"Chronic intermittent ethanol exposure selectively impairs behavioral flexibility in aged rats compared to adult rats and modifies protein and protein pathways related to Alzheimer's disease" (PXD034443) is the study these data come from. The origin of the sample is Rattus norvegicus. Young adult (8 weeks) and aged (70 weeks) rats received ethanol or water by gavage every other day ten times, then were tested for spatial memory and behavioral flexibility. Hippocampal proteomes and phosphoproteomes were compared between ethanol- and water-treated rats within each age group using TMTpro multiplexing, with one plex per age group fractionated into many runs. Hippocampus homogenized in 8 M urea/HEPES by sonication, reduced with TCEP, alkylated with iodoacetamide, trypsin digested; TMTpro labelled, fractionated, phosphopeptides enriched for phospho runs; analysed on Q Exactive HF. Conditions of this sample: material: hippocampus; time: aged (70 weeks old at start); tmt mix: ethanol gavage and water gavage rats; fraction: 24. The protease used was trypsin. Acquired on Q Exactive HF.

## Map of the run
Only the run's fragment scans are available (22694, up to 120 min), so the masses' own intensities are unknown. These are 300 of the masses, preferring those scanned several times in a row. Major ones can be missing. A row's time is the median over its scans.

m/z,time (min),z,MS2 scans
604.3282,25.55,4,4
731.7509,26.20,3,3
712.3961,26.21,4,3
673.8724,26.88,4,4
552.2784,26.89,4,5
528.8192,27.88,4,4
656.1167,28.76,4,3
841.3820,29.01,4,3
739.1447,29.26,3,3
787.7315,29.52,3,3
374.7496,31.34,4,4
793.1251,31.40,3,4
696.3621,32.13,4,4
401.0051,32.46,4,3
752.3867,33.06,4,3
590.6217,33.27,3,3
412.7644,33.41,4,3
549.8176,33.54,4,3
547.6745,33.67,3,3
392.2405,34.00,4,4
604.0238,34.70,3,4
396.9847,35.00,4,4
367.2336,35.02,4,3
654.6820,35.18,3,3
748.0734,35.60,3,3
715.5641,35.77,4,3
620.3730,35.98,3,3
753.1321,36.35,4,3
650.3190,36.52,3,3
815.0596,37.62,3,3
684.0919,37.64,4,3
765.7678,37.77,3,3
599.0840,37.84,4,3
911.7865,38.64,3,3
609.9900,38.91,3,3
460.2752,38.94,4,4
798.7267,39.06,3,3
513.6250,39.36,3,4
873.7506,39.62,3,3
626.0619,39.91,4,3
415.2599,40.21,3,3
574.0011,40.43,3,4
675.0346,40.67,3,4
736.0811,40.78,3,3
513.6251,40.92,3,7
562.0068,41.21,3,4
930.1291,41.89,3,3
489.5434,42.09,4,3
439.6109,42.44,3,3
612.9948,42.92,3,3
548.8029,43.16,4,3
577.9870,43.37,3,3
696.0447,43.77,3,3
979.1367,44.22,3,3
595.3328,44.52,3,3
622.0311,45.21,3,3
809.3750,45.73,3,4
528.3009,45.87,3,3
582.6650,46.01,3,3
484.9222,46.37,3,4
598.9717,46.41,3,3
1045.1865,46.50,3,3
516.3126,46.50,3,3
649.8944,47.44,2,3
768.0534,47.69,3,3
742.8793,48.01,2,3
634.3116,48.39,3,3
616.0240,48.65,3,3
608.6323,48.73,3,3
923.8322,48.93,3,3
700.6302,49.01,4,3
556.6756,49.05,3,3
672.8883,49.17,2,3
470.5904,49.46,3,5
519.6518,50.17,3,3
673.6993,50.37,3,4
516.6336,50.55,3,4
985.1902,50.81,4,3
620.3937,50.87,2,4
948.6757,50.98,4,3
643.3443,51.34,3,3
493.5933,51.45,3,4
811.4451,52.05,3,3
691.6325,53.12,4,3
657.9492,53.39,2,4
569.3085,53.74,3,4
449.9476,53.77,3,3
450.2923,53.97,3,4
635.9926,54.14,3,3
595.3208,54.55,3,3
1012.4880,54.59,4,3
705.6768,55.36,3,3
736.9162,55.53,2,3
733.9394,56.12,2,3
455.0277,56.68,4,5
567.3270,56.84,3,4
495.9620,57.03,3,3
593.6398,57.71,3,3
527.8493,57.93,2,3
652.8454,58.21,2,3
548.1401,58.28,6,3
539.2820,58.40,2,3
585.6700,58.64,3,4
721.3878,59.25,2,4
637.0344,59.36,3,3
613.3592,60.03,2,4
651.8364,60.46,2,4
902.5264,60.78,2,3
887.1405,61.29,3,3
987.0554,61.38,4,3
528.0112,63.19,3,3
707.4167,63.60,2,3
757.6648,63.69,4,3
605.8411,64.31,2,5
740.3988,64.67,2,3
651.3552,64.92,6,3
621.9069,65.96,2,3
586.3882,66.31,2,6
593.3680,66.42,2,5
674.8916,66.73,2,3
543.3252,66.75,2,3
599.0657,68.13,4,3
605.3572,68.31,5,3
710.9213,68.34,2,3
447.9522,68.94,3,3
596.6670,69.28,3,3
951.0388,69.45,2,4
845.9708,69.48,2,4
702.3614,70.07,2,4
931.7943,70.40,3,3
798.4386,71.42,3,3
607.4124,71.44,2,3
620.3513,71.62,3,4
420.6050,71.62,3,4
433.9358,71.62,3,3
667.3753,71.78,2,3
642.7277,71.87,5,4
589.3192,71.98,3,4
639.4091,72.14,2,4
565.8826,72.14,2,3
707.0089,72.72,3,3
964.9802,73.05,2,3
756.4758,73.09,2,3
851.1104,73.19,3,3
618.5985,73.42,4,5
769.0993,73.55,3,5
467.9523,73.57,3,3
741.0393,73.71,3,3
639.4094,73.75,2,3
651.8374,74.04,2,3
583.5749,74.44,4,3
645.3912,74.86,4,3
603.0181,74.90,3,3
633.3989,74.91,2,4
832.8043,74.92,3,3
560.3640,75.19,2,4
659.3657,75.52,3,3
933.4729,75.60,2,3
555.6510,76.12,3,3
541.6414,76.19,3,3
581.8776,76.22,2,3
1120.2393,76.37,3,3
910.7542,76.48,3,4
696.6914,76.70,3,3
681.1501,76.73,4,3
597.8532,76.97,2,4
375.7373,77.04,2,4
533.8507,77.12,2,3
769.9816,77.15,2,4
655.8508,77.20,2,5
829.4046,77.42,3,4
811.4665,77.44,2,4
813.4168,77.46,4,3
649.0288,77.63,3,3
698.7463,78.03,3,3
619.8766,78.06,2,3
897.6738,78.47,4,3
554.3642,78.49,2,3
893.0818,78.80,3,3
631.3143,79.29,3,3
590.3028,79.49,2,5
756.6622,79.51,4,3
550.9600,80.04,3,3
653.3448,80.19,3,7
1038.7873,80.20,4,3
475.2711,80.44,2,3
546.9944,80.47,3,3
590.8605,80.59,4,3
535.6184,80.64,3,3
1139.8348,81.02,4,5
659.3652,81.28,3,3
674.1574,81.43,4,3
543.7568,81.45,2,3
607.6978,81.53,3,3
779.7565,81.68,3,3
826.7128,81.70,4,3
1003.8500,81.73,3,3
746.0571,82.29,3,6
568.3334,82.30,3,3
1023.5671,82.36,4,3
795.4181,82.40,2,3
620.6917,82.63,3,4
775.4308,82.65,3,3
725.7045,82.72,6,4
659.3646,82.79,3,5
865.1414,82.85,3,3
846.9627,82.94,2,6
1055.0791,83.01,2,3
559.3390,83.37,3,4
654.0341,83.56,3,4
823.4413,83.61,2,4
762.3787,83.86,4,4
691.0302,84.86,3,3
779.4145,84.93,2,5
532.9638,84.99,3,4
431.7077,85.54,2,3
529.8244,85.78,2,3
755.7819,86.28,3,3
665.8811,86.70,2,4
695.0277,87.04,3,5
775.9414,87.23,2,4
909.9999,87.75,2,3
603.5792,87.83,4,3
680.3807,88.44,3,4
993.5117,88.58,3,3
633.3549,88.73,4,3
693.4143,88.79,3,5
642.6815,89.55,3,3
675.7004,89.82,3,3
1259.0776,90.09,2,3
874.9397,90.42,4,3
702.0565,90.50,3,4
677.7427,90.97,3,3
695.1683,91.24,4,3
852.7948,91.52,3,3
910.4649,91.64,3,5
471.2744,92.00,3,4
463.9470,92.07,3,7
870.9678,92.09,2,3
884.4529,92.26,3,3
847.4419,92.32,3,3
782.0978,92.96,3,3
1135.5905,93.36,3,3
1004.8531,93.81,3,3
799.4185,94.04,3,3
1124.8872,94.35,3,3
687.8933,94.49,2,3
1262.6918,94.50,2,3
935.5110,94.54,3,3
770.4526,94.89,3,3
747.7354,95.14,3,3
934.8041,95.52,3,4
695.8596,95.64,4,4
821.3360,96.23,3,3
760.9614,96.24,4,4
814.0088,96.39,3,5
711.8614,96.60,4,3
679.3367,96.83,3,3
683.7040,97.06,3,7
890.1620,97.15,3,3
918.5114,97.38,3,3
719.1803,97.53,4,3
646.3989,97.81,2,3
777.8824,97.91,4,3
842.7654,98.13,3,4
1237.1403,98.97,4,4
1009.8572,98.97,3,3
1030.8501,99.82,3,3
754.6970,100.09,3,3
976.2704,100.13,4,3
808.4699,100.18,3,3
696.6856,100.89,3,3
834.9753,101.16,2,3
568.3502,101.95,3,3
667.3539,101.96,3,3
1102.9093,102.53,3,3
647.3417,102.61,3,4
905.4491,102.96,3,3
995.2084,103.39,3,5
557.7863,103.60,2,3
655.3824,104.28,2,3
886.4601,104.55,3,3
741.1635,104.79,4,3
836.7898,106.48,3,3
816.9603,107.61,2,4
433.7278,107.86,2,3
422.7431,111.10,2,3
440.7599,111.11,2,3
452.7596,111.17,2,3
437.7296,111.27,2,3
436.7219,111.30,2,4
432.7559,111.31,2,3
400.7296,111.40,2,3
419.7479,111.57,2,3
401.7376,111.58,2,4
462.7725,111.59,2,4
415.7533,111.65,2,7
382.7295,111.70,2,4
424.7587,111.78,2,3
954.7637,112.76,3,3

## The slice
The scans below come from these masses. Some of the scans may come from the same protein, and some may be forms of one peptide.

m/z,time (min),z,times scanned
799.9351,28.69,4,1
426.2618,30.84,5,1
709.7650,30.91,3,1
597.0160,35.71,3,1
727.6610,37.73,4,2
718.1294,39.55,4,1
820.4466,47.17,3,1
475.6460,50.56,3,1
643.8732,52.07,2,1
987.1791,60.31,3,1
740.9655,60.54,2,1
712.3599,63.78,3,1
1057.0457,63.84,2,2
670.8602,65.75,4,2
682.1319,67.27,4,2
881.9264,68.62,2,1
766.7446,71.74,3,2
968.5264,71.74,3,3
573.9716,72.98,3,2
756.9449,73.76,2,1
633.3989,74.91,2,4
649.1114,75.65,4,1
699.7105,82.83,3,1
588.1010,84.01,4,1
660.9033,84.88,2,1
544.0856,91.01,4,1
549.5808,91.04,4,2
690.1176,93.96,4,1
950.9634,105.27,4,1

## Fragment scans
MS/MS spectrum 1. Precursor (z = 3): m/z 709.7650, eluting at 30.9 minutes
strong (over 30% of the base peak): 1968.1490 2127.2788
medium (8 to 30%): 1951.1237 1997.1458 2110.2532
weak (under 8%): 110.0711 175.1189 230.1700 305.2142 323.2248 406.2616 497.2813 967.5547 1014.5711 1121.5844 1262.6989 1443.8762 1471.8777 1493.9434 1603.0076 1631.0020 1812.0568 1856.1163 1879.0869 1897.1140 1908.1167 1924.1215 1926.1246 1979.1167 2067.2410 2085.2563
Likeliest peptide: (tmtpro)-K(tmtpro)LRPLYNHPAGPR
How sure: probable
Ion assignments:
2127.2788: parent
1631.0020: b8
1121.5844: y10
1603.0076: a8
1493.9434: b7
110.0711: H immonium
175.1189: y1
497.2813: y5
305.2142: tag ion
1856.1163: b11

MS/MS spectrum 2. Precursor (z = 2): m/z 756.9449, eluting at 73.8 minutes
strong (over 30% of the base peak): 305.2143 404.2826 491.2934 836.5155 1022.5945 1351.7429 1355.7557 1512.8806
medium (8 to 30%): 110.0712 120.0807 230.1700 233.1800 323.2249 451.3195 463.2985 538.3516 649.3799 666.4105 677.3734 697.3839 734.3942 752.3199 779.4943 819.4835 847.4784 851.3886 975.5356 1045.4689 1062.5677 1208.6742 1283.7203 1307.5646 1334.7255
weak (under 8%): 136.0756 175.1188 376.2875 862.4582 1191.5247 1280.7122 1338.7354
Likeliest peptide: (tmtpro)-WWGLQSK(tmtpro)
How sure: confident
Ion assignments:
1512.8806: parent
491.2934: b1
1022.5945: y6
836.5155: y5
305.2143: tag ion
538.3516: y2
463.2985: a1
847.4784: b4
734.3942: b3
666.4105: y3
975.5356: b5
451.3195: y1
677.3734: b2
649.3799: a2
819.4835: y5-NH3
779.4943: y4
1062.5677: b6

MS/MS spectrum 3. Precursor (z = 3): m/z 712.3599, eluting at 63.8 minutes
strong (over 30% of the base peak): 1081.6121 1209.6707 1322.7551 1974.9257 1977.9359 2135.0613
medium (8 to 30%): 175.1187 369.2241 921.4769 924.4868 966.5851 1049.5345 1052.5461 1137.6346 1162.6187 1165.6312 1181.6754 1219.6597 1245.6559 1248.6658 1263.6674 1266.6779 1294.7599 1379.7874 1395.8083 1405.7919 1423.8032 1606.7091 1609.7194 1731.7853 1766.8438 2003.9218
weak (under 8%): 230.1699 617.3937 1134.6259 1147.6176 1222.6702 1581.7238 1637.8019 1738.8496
Likeliest peptide: unassigned

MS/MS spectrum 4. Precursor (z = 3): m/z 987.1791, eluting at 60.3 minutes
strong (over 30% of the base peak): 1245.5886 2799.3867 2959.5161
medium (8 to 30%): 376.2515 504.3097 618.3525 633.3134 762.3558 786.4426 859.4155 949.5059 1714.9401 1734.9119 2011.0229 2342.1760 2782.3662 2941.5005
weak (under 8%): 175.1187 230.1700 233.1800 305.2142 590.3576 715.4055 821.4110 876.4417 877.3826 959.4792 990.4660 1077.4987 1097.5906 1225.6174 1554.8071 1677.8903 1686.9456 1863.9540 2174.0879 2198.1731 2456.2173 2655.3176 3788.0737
Likeliest peptide: (tmtpro)-AQNPAYFEGK(tmtpro)PASLDEGAMAGAR
How sure: confident
Ion assignments:
2959.5161: parent
1245.5886: y13
762.3558: y8
1714.9401: b10
618.3525: b3
2342.1760: y20
1734.9119: y15
786.4426: b5
376.2515: b1
949.5059: b6
633.3134: y7
504.3097: b2
2011.0229: y17
1077.4987: y11
305.2142: tag ion
1686.9456: a10
1863.9540: y16
877.3826: y9
2174.0879: y18
1225.6174: b8
175.1187: y1
2456.2173: y21
2198.1731: b15
1677.8903: y14
715.4055: b4
990.4660: y10
590.3576: a3

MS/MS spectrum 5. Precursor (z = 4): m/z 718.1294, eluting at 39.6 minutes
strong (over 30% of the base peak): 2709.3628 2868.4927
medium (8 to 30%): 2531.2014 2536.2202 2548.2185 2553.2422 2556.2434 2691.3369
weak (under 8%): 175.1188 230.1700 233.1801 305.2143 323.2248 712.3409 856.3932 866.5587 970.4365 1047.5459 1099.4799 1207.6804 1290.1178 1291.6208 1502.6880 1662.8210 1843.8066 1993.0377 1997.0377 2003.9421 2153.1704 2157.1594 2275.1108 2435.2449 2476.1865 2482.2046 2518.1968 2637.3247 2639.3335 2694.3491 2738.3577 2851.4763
Likeliest peptide: (tmtpro)-EK(tmtpro)PEDMK(tmtpro)ENGSPYNYR
How sure: probable
Ion assignments:
1662.8210: y11
2003.9421: y14
1207.6804: b5
712.3409: y5
970.4365: y8
175.1188: y1
866.5587: b2
856.3932: y7
1099.4799: y9
305.2143: tag ion

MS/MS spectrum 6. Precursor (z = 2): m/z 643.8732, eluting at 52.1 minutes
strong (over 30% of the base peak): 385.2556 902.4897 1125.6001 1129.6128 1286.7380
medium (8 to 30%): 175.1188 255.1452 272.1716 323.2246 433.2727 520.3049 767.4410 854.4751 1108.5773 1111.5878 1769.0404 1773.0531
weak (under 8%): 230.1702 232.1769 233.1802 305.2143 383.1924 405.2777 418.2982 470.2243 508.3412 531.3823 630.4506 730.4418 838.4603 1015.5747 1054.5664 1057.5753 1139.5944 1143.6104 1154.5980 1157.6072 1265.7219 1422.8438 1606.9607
Likeliest peptide: (tmtpro)-QSPLGDIPR
How sure: confident
Ion assignments:
1286.7380: parent
385.2556: y3
902.4897: b6
272.1716: y2
255.1452: y2-NH3
767.4410: y7
175.1188: y1
433.2727: b1
520.3049: b2
854.4751: y8
305.2143: tag ion
1015.5747: b7
383.1924: internal PLGD
730.4418: b4
405.2777: a1

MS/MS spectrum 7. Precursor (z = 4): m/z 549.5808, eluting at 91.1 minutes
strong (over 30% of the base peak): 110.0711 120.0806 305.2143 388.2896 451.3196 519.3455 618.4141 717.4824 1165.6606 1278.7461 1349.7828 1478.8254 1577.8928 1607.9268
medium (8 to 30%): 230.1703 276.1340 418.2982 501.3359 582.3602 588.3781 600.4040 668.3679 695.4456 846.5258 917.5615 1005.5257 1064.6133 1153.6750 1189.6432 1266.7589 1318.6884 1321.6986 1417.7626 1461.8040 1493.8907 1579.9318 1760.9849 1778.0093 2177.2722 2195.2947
Likeliest peptide: unidentified

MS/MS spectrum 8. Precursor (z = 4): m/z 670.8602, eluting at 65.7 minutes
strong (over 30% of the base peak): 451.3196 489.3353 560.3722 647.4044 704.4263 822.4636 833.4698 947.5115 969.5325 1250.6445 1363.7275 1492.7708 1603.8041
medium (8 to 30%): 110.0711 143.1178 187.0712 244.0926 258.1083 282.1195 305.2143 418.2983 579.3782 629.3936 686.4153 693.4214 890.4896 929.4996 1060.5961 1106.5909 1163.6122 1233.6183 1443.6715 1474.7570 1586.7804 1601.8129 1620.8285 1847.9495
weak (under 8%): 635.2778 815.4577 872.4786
Likeliest peptide: (tmtpro)-LAASGEGGLQELSGHFENQK(tmtpro)
How sure: confident
Ion assignments:
947.5115: b8
560.3722: b3
489.3353: b2
704.4263: b5
1603.8041: y11-NH3
969.5325: y5
647.4044: b4
1250.6445: y8
451.3196: y1
1492.7708: y10
1363.7275: y9
833.4698: b6
822.4636: y4
418.2983: b1
890.4896: b7
693.4214: y3
1106.5909: y6
629.3936: b4-H2O
1163.6122: y7
1620.8285: y11
110.0711: H immonium
686.4153: b5-H2O
1474.7570: y10-H2O
1060.5961: b9
187.0712: internal GE
929.4996: b8-H2O
579.3782: y2
1847.9495: y14
305.2143: tag ion
1233.6183: y8-NH3
258.1083: internal QE
244.0926: internal EN
282.1195: internal SGH
872.4786: b7-H2O
815.4577: b6-H2O

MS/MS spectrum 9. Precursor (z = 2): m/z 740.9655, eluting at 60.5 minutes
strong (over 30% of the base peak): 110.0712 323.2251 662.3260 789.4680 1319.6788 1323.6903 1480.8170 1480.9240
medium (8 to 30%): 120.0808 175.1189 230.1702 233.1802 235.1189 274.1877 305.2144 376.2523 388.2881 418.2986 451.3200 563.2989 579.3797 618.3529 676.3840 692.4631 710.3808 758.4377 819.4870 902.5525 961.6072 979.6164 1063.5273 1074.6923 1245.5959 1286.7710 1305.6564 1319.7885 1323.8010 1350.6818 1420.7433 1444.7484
Likeliest peptide: (tmtpro)-EEIIIQK(tmtpro)
How sure: unlikely
Close rivals: (tmtpro)-EELIIQK(tmtpro) (unlikely); (tmtpro)-ILEELQK(tmtpro) (unlikely)
Ion assignments for the first candidate:
1480.9240: parent
789.4680: b4
305.2144: tag ion
451.3200: y1
676.3840: b3
902.5525: b5
692.4631: y3
579.3797: y2
563.2989: b2

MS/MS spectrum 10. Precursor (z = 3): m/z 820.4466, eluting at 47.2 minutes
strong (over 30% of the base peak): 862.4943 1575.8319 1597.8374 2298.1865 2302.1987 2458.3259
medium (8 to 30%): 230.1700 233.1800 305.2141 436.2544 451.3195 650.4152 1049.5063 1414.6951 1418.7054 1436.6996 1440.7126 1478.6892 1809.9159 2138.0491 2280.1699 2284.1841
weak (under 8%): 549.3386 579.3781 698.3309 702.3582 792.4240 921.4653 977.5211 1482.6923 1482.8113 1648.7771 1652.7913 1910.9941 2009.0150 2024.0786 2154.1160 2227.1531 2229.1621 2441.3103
Likeliest peptide: (tmtpro)-MLGGEEEK(tmtpro)DPDAQK(tmtpro)
How sure: confident
Ion assignments:
1597.8374: b9
862.4943: y5
650.4152: y3
451.3195: y1
1809.9159: b11
436.2544: b1
305.2141: tag ion
549.3386: b2
2024.0786: y13
977.5211: y6
1482.8113: b8
1910.9941: y12
792.4240: b5
579.3781: y2
2009.0150: b13
921.4653: b6

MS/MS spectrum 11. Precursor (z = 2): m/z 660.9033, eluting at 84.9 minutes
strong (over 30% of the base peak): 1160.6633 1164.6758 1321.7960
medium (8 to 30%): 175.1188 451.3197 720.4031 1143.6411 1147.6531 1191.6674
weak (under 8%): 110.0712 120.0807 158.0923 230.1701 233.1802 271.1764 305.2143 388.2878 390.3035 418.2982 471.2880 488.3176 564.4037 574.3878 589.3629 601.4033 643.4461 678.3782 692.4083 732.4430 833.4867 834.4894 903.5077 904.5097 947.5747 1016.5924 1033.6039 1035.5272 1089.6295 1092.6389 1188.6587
Likeliest peptide: (tmtpro)-LGNMILSLR
How sure: probable
Ion assignments:
720.4031: b4
175.1188: y1
589.3629: b3
305.2143: tag ion
418.2982: b1
834.4894: b5 13C
833.4867: b5
903.5077: y8
390.3035: a1
1033.6039: b7
471.2880: y4-NH3
692.4083: a4
158.0923: y1-NH3
271.1764: y2-NH3
488.3176: y4
732.4430: y6
601.4033: y5

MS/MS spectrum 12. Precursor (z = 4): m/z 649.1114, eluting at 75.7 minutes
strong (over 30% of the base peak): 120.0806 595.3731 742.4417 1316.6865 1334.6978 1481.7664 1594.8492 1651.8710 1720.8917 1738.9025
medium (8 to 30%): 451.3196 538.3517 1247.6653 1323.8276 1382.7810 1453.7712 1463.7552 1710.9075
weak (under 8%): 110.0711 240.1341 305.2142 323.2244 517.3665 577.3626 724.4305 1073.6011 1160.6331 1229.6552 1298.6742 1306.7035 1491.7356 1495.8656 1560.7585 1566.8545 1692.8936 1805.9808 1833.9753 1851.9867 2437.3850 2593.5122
Likeliest peptide: (tmtpro)-SQRPVSNSSSFLGSLFGSK(tmtpro)
How sure: confident
Ion assignments:
1481.7664: b11
1720.8917: b14-H2O
120.0806: F immonium
1334.6978: b10
595.3731: y3
1738.9025: b14
1651.8710: b13
742.4417: y4
1316.6865: b10-H2O
1594.8492: b12
1453.7712: a11
538.3517: y2
1710.9075: a14
451.3196: y1
1463.7552: b11-H2O
1247.6653: b9
1306.7035: a10
577.3626: y3-H2O
1833.9753: b15-H2O
724.4305: y4-H2O
1229.6552: b9-H2O
1160.6331: b8
1851.9867: b15
1566.8545: a12
305.2142: tag ion
1073.6011: b7

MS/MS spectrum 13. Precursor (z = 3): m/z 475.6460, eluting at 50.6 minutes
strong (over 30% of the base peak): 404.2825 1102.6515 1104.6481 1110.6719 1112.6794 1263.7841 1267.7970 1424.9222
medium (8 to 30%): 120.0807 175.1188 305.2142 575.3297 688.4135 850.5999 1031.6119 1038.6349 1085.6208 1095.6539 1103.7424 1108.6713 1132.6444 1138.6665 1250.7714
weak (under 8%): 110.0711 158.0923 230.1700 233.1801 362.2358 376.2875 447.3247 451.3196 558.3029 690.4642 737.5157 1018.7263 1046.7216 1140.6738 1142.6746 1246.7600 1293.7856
Likeliest peptide: (tmtpro)-LPVK(tmtpro)GFR
How sure: probable
Ion assignments:
1424.9222: parent
175.1188: y1
1103.7424: b5
120.0807: F immonium
305.2142: tag ion
1046.7216: b4
158.0923: y1-NH3
1018.7263: a4

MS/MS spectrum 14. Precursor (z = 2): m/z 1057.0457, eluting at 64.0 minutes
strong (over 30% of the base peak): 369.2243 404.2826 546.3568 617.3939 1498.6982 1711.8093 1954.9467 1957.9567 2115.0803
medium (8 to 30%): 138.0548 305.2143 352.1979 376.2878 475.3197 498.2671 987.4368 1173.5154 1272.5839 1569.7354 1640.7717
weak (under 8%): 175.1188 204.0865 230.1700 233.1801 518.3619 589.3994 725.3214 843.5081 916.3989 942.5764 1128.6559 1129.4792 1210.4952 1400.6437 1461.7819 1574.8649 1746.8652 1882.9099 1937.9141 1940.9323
Likeliest peptide: (tmtpro)-VAAAPQVWAGC(cam)AEEPPR
How sure: probable
Ion assignments:
617.3939: b4
546.3568: b3
369.2243: y3
404.2826: b1
475.3197: b2
376.2878: a1
305.2143: tag ion
352.1979: y3-NH3
498.2671: y4
175.1188: y1
589.3994: a4
518.3619: a3

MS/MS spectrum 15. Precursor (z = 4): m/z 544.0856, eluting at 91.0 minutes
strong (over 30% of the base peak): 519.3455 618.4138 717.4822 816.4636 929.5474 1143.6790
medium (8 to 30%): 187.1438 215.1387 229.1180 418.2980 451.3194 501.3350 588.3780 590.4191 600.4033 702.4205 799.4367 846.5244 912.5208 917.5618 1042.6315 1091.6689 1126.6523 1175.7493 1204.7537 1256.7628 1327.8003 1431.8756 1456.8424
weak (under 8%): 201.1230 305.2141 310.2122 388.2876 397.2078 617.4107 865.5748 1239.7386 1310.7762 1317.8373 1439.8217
Likeliest peptide: (tmtpro)-ITVVEALTLLNNHK(tmtpro)
How sure: confident
Ion assignments:
618.4138: b3
519.3455: b2
717.4822: b4
929.5474: y5
1143.6790: y7
816.4636: y4
451.3194: y1
846.5244: b5
501.3350: b2-H2O
1042.6315: y6
600.4033: b3-H2O
418.2980: b1
702.4205: y3
1327.8003: y9
1256.7628: y8
917.5618: b6
1456.8424: y10
799.4367: y4-NH3
229.1180: internal VE
1126.6523: y7-NH3
590.4191: a3
215.1387: internal LT
588.3780: y2
187.1438: internal LT-CO
912.5208: y5-NH3
305.2141: tag ion
1439.8217: y10-NH3
201.1230: internal TV
1310.7762: y9-NH3
1239.7386: y8-NH3

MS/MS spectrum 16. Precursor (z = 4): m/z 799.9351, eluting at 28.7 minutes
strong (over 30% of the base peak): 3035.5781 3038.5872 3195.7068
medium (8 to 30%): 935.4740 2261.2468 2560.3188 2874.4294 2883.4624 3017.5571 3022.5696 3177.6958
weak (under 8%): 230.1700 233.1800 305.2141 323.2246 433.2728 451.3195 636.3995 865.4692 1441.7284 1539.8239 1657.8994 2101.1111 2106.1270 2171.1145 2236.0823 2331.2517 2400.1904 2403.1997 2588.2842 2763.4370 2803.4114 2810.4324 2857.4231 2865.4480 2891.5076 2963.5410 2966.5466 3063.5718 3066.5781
Likeliest peptide: (tmtpro)-QSAGATN(deam)GK(tmtpro)DK(tmtpro)TSGDNDGQK(tmtpro)
How sure: probable
Ion assignments:
935.4740: b7
636.3995: y3
1539.8239: b10
1657.8994: y10
865.4692: y5
451.3195: y1
305.2141: tag ion
433.2728: b1

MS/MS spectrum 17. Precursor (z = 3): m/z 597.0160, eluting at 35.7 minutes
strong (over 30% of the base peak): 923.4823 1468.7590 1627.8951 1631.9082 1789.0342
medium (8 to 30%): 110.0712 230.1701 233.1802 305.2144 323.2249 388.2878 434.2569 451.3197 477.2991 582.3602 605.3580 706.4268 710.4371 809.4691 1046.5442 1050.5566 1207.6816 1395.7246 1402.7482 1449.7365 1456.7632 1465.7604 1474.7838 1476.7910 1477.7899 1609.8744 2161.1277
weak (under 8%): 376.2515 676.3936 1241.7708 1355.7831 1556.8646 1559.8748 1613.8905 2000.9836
Against scan 5, this peptide measures about 1080.46 Da lighter. Shared peaks include that scan's b5. Moved by the same mass: scan 5's y11 to 582.3602 (y2 here), y14 to 923.4823 (y5 here).
Likeliest peptide: (tmtpro)-EK(tmtpro)PEDMK(tmtpro)
How sure: probable
Ion assignments:
1789.0342: parent
923.4823: y5
582.3602: y2
305.2144: tag ion
1207.6816: b5
451.3197: y1
434.2569: b1
1355.7831: y6

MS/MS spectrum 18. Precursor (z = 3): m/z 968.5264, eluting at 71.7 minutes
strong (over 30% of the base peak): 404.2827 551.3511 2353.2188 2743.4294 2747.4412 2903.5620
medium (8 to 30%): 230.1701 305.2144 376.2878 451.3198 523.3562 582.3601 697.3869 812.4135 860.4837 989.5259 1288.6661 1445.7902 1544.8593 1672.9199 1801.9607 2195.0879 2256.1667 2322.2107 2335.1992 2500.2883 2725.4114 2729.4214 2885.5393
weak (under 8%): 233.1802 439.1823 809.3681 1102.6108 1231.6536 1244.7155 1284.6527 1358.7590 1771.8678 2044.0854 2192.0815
Likeliest peptide: (tmtpro)-VFPPDEIEQVSNK(tmtpro)DDMK(tmtpro)
How sure: confident
Ion assignments:
2903.5620: parent
2353.2188: y15
551.3511: b2
404.2827: b1
1445.7902: y7
2500.2883: y16
582.3601: y2
376.2878: a1
989.5259: b6
305.2144: tag ion
2256.1667: y14
697.3869: y3
2335.1992: y15-H2O
860.4837: b5
451.3198: y1
1544.8593: y8
812.4135: y4
523.3562: a2
2322.2107: b15
1801.9607: y10
1672.9199: y9
1231.6536: b8
2044.0854: y12
1244.7155: y5
1358.7590: y6
439.1823: internal PPDE
1102.6108: b7

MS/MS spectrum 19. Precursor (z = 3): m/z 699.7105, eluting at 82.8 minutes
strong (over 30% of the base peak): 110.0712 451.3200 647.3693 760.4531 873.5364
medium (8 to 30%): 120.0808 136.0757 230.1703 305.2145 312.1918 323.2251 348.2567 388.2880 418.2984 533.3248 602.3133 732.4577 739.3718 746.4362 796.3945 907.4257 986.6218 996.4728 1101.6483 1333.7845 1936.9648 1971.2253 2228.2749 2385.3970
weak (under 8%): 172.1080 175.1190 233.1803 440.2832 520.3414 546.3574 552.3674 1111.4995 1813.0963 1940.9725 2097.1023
Likeliest peptide: (tmtpro)-LDNILLDAEGHC(triox)K(tmtpro)
How sure: probable
Ion assignments:
451.3200: y1
647.3693: b3
760.4531: b4
873.5364: b5
110.0712: H immonium
602.3133: y2
907.4257: y5-H2O
305.2145: tag ion
1101.6483: b7
796.3945: y4
732.4577: a4
533.3248: b2
739.3718: y3
418.2984: b1
986.6218: b6
996.4728: y6
2097.1023: parent
1111.4995: y7

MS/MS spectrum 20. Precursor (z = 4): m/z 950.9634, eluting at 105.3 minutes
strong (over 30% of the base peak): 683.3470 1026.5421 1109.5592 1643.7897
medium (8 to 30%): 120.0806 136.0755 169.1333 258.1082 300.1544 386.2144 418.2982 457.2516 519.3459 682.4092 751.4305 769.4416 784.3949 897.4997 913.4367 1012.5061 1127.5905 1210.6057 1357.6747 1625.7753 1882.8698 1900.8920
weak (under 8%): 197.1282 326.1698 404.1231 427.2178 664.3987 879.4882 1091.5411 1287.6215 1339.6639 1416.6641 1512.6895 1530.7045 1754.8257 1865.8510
Likeliest peptide: (tmtpro)-LTYSQETC(cam)ENLQEMLGELFTPVETPEAPNR
How sure: confident
Ion assignments:
1109.5592: y10
683.3470: y6
1643.7897: b11
1026.5421: b6
682.4092: b3
913.4367: y8
784.3949: y7
1900.8920: b13
1127.5905: b7
1210.6057: y11
769.4416: b4
897.4997: b5
1882.8698: b13-H2O
120.0806: F immonium
519.3459: b2
457.2516: y4
169.1333: internal PV-CO
1625.7753: b11-H2O
418.2982: b1
1357.6747: y12
386.2144: y3
751.4305: b4-H2O
258.1082: internal QE
1012.5061: y9
300.1544: internal LGE
136.0755: Y immonium
879.4882: b5-H2O
1416.6641: b9
197.1282: internal PV
1512.6895: b10-H2O
1754.8257: b12-NH3
326.1698: internal PVE
664.3987: b3-H2O
427.2178: internal TPVE
1530.7045: b10
1287.6215: b8
404.1231: internal C(cam)EN
1091.5411: y10-H2O
1339.6639: y12-H2O

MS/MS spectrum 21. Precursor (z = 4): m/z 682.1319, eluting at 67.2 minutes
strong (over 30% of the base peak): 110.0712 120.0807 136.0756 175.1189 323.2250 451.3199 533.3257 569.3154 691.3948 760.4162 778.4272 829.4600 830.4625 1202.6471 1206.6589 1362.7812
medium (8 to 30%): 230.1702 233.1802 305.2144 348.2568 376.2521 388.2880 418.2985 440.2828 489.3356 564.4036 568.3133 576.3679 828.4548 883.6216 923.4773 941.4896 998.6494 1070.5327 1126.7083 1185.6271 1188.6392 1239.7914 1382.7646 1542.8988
Likeliest peptide: (tmtpro)-ALSDSYELSTDLQDK(tmtpro)K(tmtpro)
How sure: confident
Ion assignments:
136.0756: Y immonium
778.4272: b5
451.3199: y1
760.4162: b5-H2O
691.3948: b4
305.2144: tag ion
1070.5327: b7
489.3356: b2
376.2521: b1
941.4896: b6
1542.8988: y8
923.4773: b6-H2O
998.6494: y3
1239.7914: y5
1126.7083: y4
883.6216: y2
576.3679: b3
348.2568: a1

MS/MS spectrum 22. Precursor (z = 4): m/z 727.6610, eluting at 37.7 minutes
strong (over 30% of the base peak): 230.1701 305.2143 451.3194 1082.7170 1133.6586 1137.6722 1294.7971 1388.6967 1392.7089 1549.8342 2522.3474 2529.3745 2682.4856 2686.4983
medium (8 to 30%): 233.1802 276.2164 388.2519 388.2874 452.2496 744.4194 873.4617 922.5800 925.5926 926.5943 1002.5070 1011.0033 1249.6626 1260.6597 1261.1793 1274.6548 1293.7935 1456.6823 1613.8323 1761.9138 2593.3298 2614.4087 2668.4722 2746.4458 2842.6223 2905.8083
Likeliest peptide: (tmtpro)-M(ox)LGGEEEK(tmtpro)DPDAQK(tmtpro)K(tmtpro)
How sure: probable
Ion assignments:
1294.7971: y6
1549.8342: b9-CH4SO
1082.7170: y4
305.2143: tag ion
451.3194: y1
1613.8323: b9
1002.5070: b7-CH4SO
1761.9138: b11-CH4SO
452.2496: b1
873.4617: b6-CH4SO
744.4194: b5-CH4SO

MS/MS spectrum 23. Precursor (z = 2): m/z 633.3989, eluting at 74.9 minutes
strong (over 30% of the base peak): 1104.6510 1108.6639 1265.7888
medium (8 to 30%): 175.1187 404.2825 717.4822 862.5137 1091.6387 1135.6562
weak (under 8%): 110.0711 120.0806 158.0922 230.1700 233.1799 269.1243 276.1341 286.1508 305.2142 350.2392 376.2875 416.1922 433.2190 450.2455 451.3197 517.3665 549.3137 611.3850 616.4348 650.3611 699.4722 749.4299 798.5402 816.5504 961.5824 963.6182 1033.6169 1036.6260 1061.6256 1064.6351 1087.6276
Likeliest peptide: (tmtpro)-VLVTVFQR
How sure: confident
Ion assignments:
1265.7888: parent
175.1187: y1
862.5137: y7
717.4822: b4
404.2825: b1
120.0806: F immonium
616.4348: b3
517.3665: b2
816.5504: b5
699.4722: b4-H2O
798.5402: b5-H2O
749.4299: y6
433.2190: y3-NH3
305.2142: tag ion
376.2875: a1
650.3611: y5
286.1508: y2-NH3
963.6182: b6
450.2455: y3
549.3137: y4
158.0922: y1-NH3

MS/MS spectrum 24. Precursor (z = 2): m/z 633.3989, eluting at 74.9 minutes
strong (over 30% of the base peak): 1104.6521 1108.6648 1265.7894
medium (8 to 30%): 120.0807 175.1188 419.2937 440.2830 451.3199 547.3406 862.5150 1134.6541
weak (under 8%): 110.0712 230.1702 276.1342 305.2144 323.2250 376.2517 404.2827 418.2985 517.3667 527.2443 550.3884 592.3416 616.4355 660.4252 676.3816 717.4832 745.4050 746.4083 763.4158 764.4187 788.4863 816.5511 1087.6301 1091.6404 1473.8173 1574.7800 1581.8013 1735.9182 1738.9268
The same precursor as scan 23 and at about the same time. The peaks in common include that scan's b1, b2, b3, b4, b5, y1 and y7.
Likeliest peptide: (tmtpro)-VLVTVFQR
How sure: probable
Ion assignments:
1265.7894: parent
120.0807: F immonium
175.1188: y1
862.5150: y7
305.2144: tag ion
717.4832: b4
404.2827: b1
816.5511: b5
616.4355: b3
517.3667: b2

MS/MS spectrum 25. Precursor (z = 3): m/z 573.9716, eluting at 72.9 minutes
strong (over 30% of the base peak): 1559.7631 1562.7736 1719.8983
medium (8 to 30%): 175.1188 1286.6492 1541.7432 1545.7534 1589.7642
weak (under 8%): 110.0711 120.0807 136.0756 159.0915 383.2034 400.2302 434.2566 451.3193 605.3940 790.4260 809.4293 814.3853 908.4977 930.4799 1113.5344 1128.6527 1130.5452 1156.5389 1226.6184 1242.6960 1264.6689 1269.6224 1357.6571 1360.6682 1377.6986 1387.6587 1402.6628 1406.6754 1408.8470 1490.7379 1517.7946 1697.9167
Likeliest peptide: (tmtpro)-ELGGEVFYVGPAR plus a sodium ion in place of a proton (+21.982 Da), site not determined
How sure: probable
Ion assignments:
1719.8983: parent
1286.6492: y12
175.1188: y1
1156.5389: y11-NH3
908.4977: y8
434.2566: b1
1377.6986: b10
1269.6224: y12-NH3
120.0807: F immonium
136.0756: Y immonium
400.2302: y4
809.4293: y7
383.2034: y4-NH3

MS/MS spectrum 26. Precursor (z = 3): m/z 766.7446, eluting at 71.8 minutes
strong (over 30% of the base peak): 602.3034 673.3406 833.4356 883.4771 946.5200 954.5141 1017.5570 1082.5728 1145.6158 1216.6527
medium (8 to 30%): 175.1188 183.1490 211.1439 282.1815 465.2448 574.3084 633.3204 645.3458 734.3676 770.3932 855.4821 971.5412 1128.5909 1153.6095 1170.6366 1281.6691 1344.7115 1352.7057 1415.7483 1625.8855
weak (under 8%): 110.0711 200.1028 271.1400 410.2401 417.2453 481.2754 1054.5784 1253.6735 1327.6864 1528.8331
Likeliest peptide: (tmtpro)-C(cam)HAPLAQAQALVTSELER
How sure: confident
Ion assignments:
673.3406: b3
602.3034: b2
1017.5570: y9
883.4771: b5
1082.5728: b7
946.5200: y8
954.5141: b6
833.4356: y7
1216.6527: y11
1145.6158: y10
734.3676: y6
1153.6095: b8
574.3084: a2
1281.6691: b9
1344.7115: y12
1415.7483: y13
770.3932: b4
1352.7057: b10
645.3458: a3
855.4821: a5
183.1490: internal PL-CO
465.2448: b1
175.1188: y1
282.1815: internal APL
1128.5909: y10-NH3
1625.8855: y15
211.1439: internal PL
633.3204: y5
110.0711: H immonium
1054.5784: a7
1327.6864: y12-NH3
200.1028: internal AQ
410.2401: internal PLAQ
417.2453: y3
481.2754: internal PLAQA
271.1400: internal AQA
1253.6735: a9
1528.8331: y14

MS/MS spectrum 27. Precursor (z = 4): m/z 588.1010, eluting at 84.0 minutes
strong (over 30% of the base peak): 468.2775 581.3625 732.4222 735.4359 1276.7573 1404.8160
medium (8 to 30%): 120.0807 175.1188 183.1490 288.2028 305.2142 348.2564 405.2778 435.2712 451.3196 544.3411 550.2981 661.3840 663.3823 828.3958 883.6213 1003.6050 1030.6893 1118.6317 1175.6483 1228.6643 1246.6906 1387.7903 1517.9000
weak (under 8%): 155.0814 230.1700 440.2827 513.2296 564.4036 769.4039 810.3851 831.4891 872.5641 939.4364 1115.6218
Likeliest peptide: (tmtpro)-YLPGPLQDMFK(tmtpro)K(tmtpro)
How sure: confident
Ion assignments:
735.4359: b4
581.3625: b2
468.2775: b1
1276.7573: y5
1404.8160: y6
1030.6893: y3
451.3196: y1
120.0807: F immonium
1387.7903: y6-NH3
883.6213: y2
1517.9000: y7
305.2142: tag ion
155.0814: internal PG
440.2827: a1

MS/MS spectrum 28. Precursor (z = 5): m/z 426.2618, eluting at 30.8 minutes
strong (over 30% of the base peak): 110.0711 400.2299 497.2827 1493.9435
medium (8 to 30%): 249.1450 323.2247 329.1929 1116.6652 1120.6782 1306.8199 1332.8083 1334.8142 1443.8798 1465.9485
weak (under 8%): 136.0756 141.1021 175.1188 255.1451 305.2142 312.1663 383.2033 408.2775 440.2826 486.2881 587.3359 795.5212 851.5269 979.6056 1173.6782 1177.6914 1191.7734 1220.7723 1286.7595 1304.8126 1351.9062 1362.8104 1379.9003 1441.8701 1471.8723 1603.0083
The same neutral mass as scan 1, in a different charge state and at about the same time. Shared peaks include scan 1's b7, y1 and y5.
Likeliest peptide: (tmtpro)-K(tmtpro)LRPLYNHPAGPR
How sure: confident
Ion assignments:
110.0711: H immonium
400.2299: y4
1493.9435: b7
497.2827: y5
249.1450: y5²⁺
329.1929: y3
1465.9485: a7
175.1188: y1
1379.9003: b6
305.2142: tag ion
255.1451: y2-NH3
136.0756: Y immonium
312.1663: y3-NH3
1351.9062: a6
383.2033: y4-NH3

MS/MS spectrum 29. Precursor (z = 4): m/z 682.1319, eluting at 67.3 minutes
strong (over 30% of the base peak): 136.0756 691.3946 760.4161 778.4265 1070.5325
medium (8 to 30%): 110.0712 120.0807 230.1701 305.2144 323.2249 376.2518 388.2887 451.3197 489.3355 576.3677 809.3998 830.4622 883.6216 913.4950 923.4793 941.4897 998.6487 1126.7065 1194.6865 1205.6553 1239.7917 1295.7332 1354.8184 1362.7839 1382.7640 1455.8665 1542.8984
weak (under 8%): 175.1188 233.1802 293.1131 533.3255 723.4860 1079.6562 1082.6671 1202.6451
Same precursor as scan 21 and at about the same time. Shared peaks include that scan's b6, b7, y1, y2, y3, y4, y5 and y8.
Likeliest peptide: (tmtpro)-ALSDSYELSTDLQDK(tmtpro)K(tmtpro)
How sure: confident
Ion assignments:
136.0756: Y immonium
778.4265: b5
760.4161: b5-H2O
691.3946: b4
1070.5325: b7
489.3355: b2
376.2518: b1
451.3197: y1
941.4897: b6
1542.8984: y8
998.6487: y3
1126.7065: y4
305.2144: tag ion
1239.7917: y5
883.6216: y2
576.3677: b3
923.4793: b6-H2O
1354.8184: y6
913.4950: a6
1455.8665: y7
293.1131: internal YE

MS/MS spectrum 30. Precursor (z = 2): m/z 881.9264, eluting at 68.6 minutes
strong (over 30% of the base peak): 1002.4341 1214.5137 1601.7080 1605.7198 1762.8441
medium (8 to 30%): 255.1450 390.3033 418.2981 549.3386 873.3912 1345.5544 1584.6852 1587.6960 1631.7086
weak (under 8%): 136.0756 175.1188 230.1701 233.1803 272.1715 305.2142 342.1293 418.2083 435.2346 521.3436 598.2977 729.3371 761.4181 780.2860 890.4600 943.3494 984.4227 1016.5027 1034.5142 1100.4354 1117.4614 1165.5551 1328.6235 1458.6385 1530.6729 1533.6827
Likeliest peptide: (tmtpro)-LMPDEGSMYYPR
How sure: confident
Ion assignments:
1762.8441: parent
1002.4341: y8
1214.5137: y10
418.2981: b1
1345.5544: y11
873.3912: y7
549.3386: b2
255.1450: y2-NH3
390.3033: a1
305.2142: tag ion
136.0756: Y immonium
272.1715: y2
761.4181: b4
1034.5142: b7
1165.5551: b8
1016.5027: b7-H2O
1117.4614: y9
1328.6235: b9
984.4227: y8-H2O
418.2083: y3-NH3
175.1188: y1
435.2346: y3
598.2977: y4
1100.4354: y9-NH3
890.4600: b5
521.3436: a2
729.3371: y5
342.1293: internal PDE

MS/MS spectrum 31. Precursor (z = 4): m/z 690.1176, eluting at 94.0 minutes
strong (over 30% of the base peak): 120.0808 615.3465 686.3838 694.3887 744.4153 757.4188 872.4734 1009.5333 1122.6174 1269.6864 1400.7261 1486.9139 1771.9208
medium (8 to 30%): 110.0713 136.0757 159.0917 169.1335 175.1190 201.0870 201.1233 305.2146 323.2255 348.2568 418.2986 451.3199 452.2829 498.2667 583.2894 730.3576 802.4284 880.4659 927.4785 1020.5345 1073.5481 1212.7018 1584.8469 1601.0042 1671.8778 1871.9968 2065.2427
Likeliest peptide: (tmtpro)-FYAAEVTSALMFLHQHGVIYR
How sure: confident
Ion assignments:
686.3838: b3
757.4188: b4
1009.5333: y8
120.0808: F immonium
1400.7261: y11
1269.6864: y10
615.3465: b2
872.4734: y7
744.4153: y6
1122.6174: y9
110.0713: H immonium
1671.8778: y14
136.0757: Y immonium
452.2829: b1
175.1190: y1
1584.8469: y13
305.2146: tag ion
201.0870: internal AE
1871.9968: y16
201.1233: internal VT

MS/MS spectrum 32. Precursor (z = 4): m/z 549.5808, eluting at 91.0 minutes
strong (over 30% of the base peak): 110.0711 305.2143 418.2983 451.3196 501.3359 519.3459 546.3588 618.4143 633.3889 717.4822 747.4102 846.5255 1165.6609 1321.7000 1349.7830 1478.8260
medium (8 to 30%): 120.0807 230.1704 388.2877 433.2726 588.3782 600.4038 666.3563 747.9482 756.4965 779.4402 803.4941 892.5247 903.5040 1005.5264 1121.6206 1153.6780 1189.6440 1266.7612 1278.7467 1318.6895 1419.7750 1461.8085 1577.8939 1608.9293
Likeliest peptide: unidentified

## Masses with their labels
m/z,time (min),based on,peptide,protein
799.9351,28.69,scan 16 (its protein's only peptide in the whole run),(tmtpro)-QSAGATN(deam)GK(tmtpro)DK(tmtpro)TSGDNDGQK(tmtpro),Pcp4 (rests on one peptide)
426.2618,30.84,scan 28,(tmtpro)-K(tmtpro)LRPLYNHPAGPR,Mpc2
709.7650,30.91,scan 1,(tmtpro)-K(tmtpro)LRPLYNHPAGPR,Mpc2
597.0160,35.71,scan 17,(tmtpro)-EK(tmtpro)PEDMK(tmtpro),Sipa1l1
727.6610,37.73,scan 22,(tmtpro)-M(ox)LGGEEEK(tmtpro)DPDAQK(tmtpro)K(tmtpro),Cplx2
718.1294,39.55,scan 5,(tmtpro)-EK(tmtpro)PEDMK(tmtpro)ENGSPYNYR,Sipa1l1
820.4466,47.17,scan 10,(tmtpro)-MLGGEEEK(tmtpro)DPDAQK(tmtpro),Cplx2
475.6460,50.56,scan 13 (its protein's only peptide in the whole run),(tmtpro)-LPVK(tmtpro)GFR,Top2a (rests on one peptide)
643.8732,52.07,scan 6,(tmtpro)-QSPLGDIPR,Ncan
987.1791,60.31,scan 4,(tmtpro)-AQNPAYFEGK(tmtpro)PASLDEGAMAGAR,Iqsec2
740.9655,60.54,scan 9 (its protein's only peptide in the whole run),(tmtpro)-EEIIIQK(tmtpro) (only a guess),"Zc3h13, if the peptide is right (rests on one peptide)"
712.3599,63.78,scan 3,no label,-
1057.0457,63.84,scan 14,(tmtpro)-VAAAPQVWAGC(cam)AEEPPR,Dbn1
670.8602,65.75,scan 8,(tmtpro)-LAASGEGGLQELSGHFENQK(tmtpro),Dbn1
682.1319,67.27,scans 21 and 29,(tmtpro)-ALSDSYELSTDLQDK(tmtpro)K(tmtpro),Iqsec2
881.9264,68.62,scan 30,(tmtpro)-LMPDEGSMYYPR,Gdap1
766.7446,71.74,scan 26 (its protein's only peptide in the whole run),(tmtpro)-C(cam)HAPLAQAQALVTSELER,Fam136a (rests on one peptide)
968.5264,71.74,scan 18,(tmtpro)-VFPPDEIEQVSNK(tmtpro)DDMK(tmtpro),Mtch1
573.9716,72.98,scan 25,(tmtpro)-ELGGEVFYVGPAR + a sodium ion in place of a proton (+21.982 Da) (site open),Ncan
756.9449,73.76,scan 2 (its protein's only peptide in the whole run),(tmtpro)-WWGLQSK(tmtpro),Pitpnb (rests on one peptide)
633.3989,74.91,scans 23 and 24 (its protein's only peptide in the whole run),(tmtpro)-VLVTVFQR,Elp1 (rests on one peptide)
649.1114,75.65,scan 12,(tmtpro)-SQRPVSNSSSFLGSLFGSK(tmtpro),Iqsec2
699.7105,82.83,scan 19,(tmtpro)-LDNILLDAEGHC(triox)K(tmtpro),a variant or close relative of Prkce
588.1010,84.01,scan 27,(tmtpro)-YLPGPLQDMFK(tmtpro)K(tmtpro),Cplx2 (or a close relative)
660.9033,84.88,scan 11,(tmtpro)-LGNMILSLR,Gdap1
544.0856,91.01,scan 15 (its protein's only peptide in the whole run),(tmtpro)-ITVVEALTLLNNHK(tmtpro),Ndufaf4 (rests on one peptide)
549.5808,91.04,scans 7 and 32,no label,-
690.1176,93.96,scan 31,(tmtpro)-FYAAEVTSALMFLHQHGVIYR,Prkce
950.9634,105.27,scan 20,(tmtpro)-LTYSQETC(cam)ENLQEMLGELFTPVETPEAPNR,Stxbp5

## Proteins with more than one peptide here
- Scans 4, 12, 21 and 29: 3 peptides of IQ motif and Sec7 domain ArfGEF 2 (Iqsec2, A0A8I6GKX8). These scans cover residues 318-333, 400-422 and 1194-1212 of its 1488 residues.
- Scans 5 and 17: 2 peptides of Signal-induced proliferation-associated 1-like protein 1 (Sipa1l1, O35412). These scans cover residues 521-536 of its 1822 residues.
- Scans 6 and 25: 2 peptides of Neurocan core protein (Ncan, P55067). These scans cover residues 66-74 and 256-268 of its 1257 residues.
- Scans 8 and 14: 2 peptides of Drebrin (Dbn1, Q07266). These scans cover residues 43-62 and 441-457 of its 707 residues.
- Scans 10, 22 and 27: 3 peptides of Complexin-2 (Cplx2, P84087). These scans cover residues 19-33 and 123-134 of its 134 residues. 1 of the peptides could also come from a close relative.
- Scans 11 and 30: 2 peptides of Ganglioside-induced differentiation-associated protein 1 (Gdap1, D4A5X7). These scans cover residues 173-184 and 408-416 of its 422 residues.
- Scans 19 and 31: 2 peptides of Protein kinase C epsilon type (Prkce, P09216) or of its close relatives.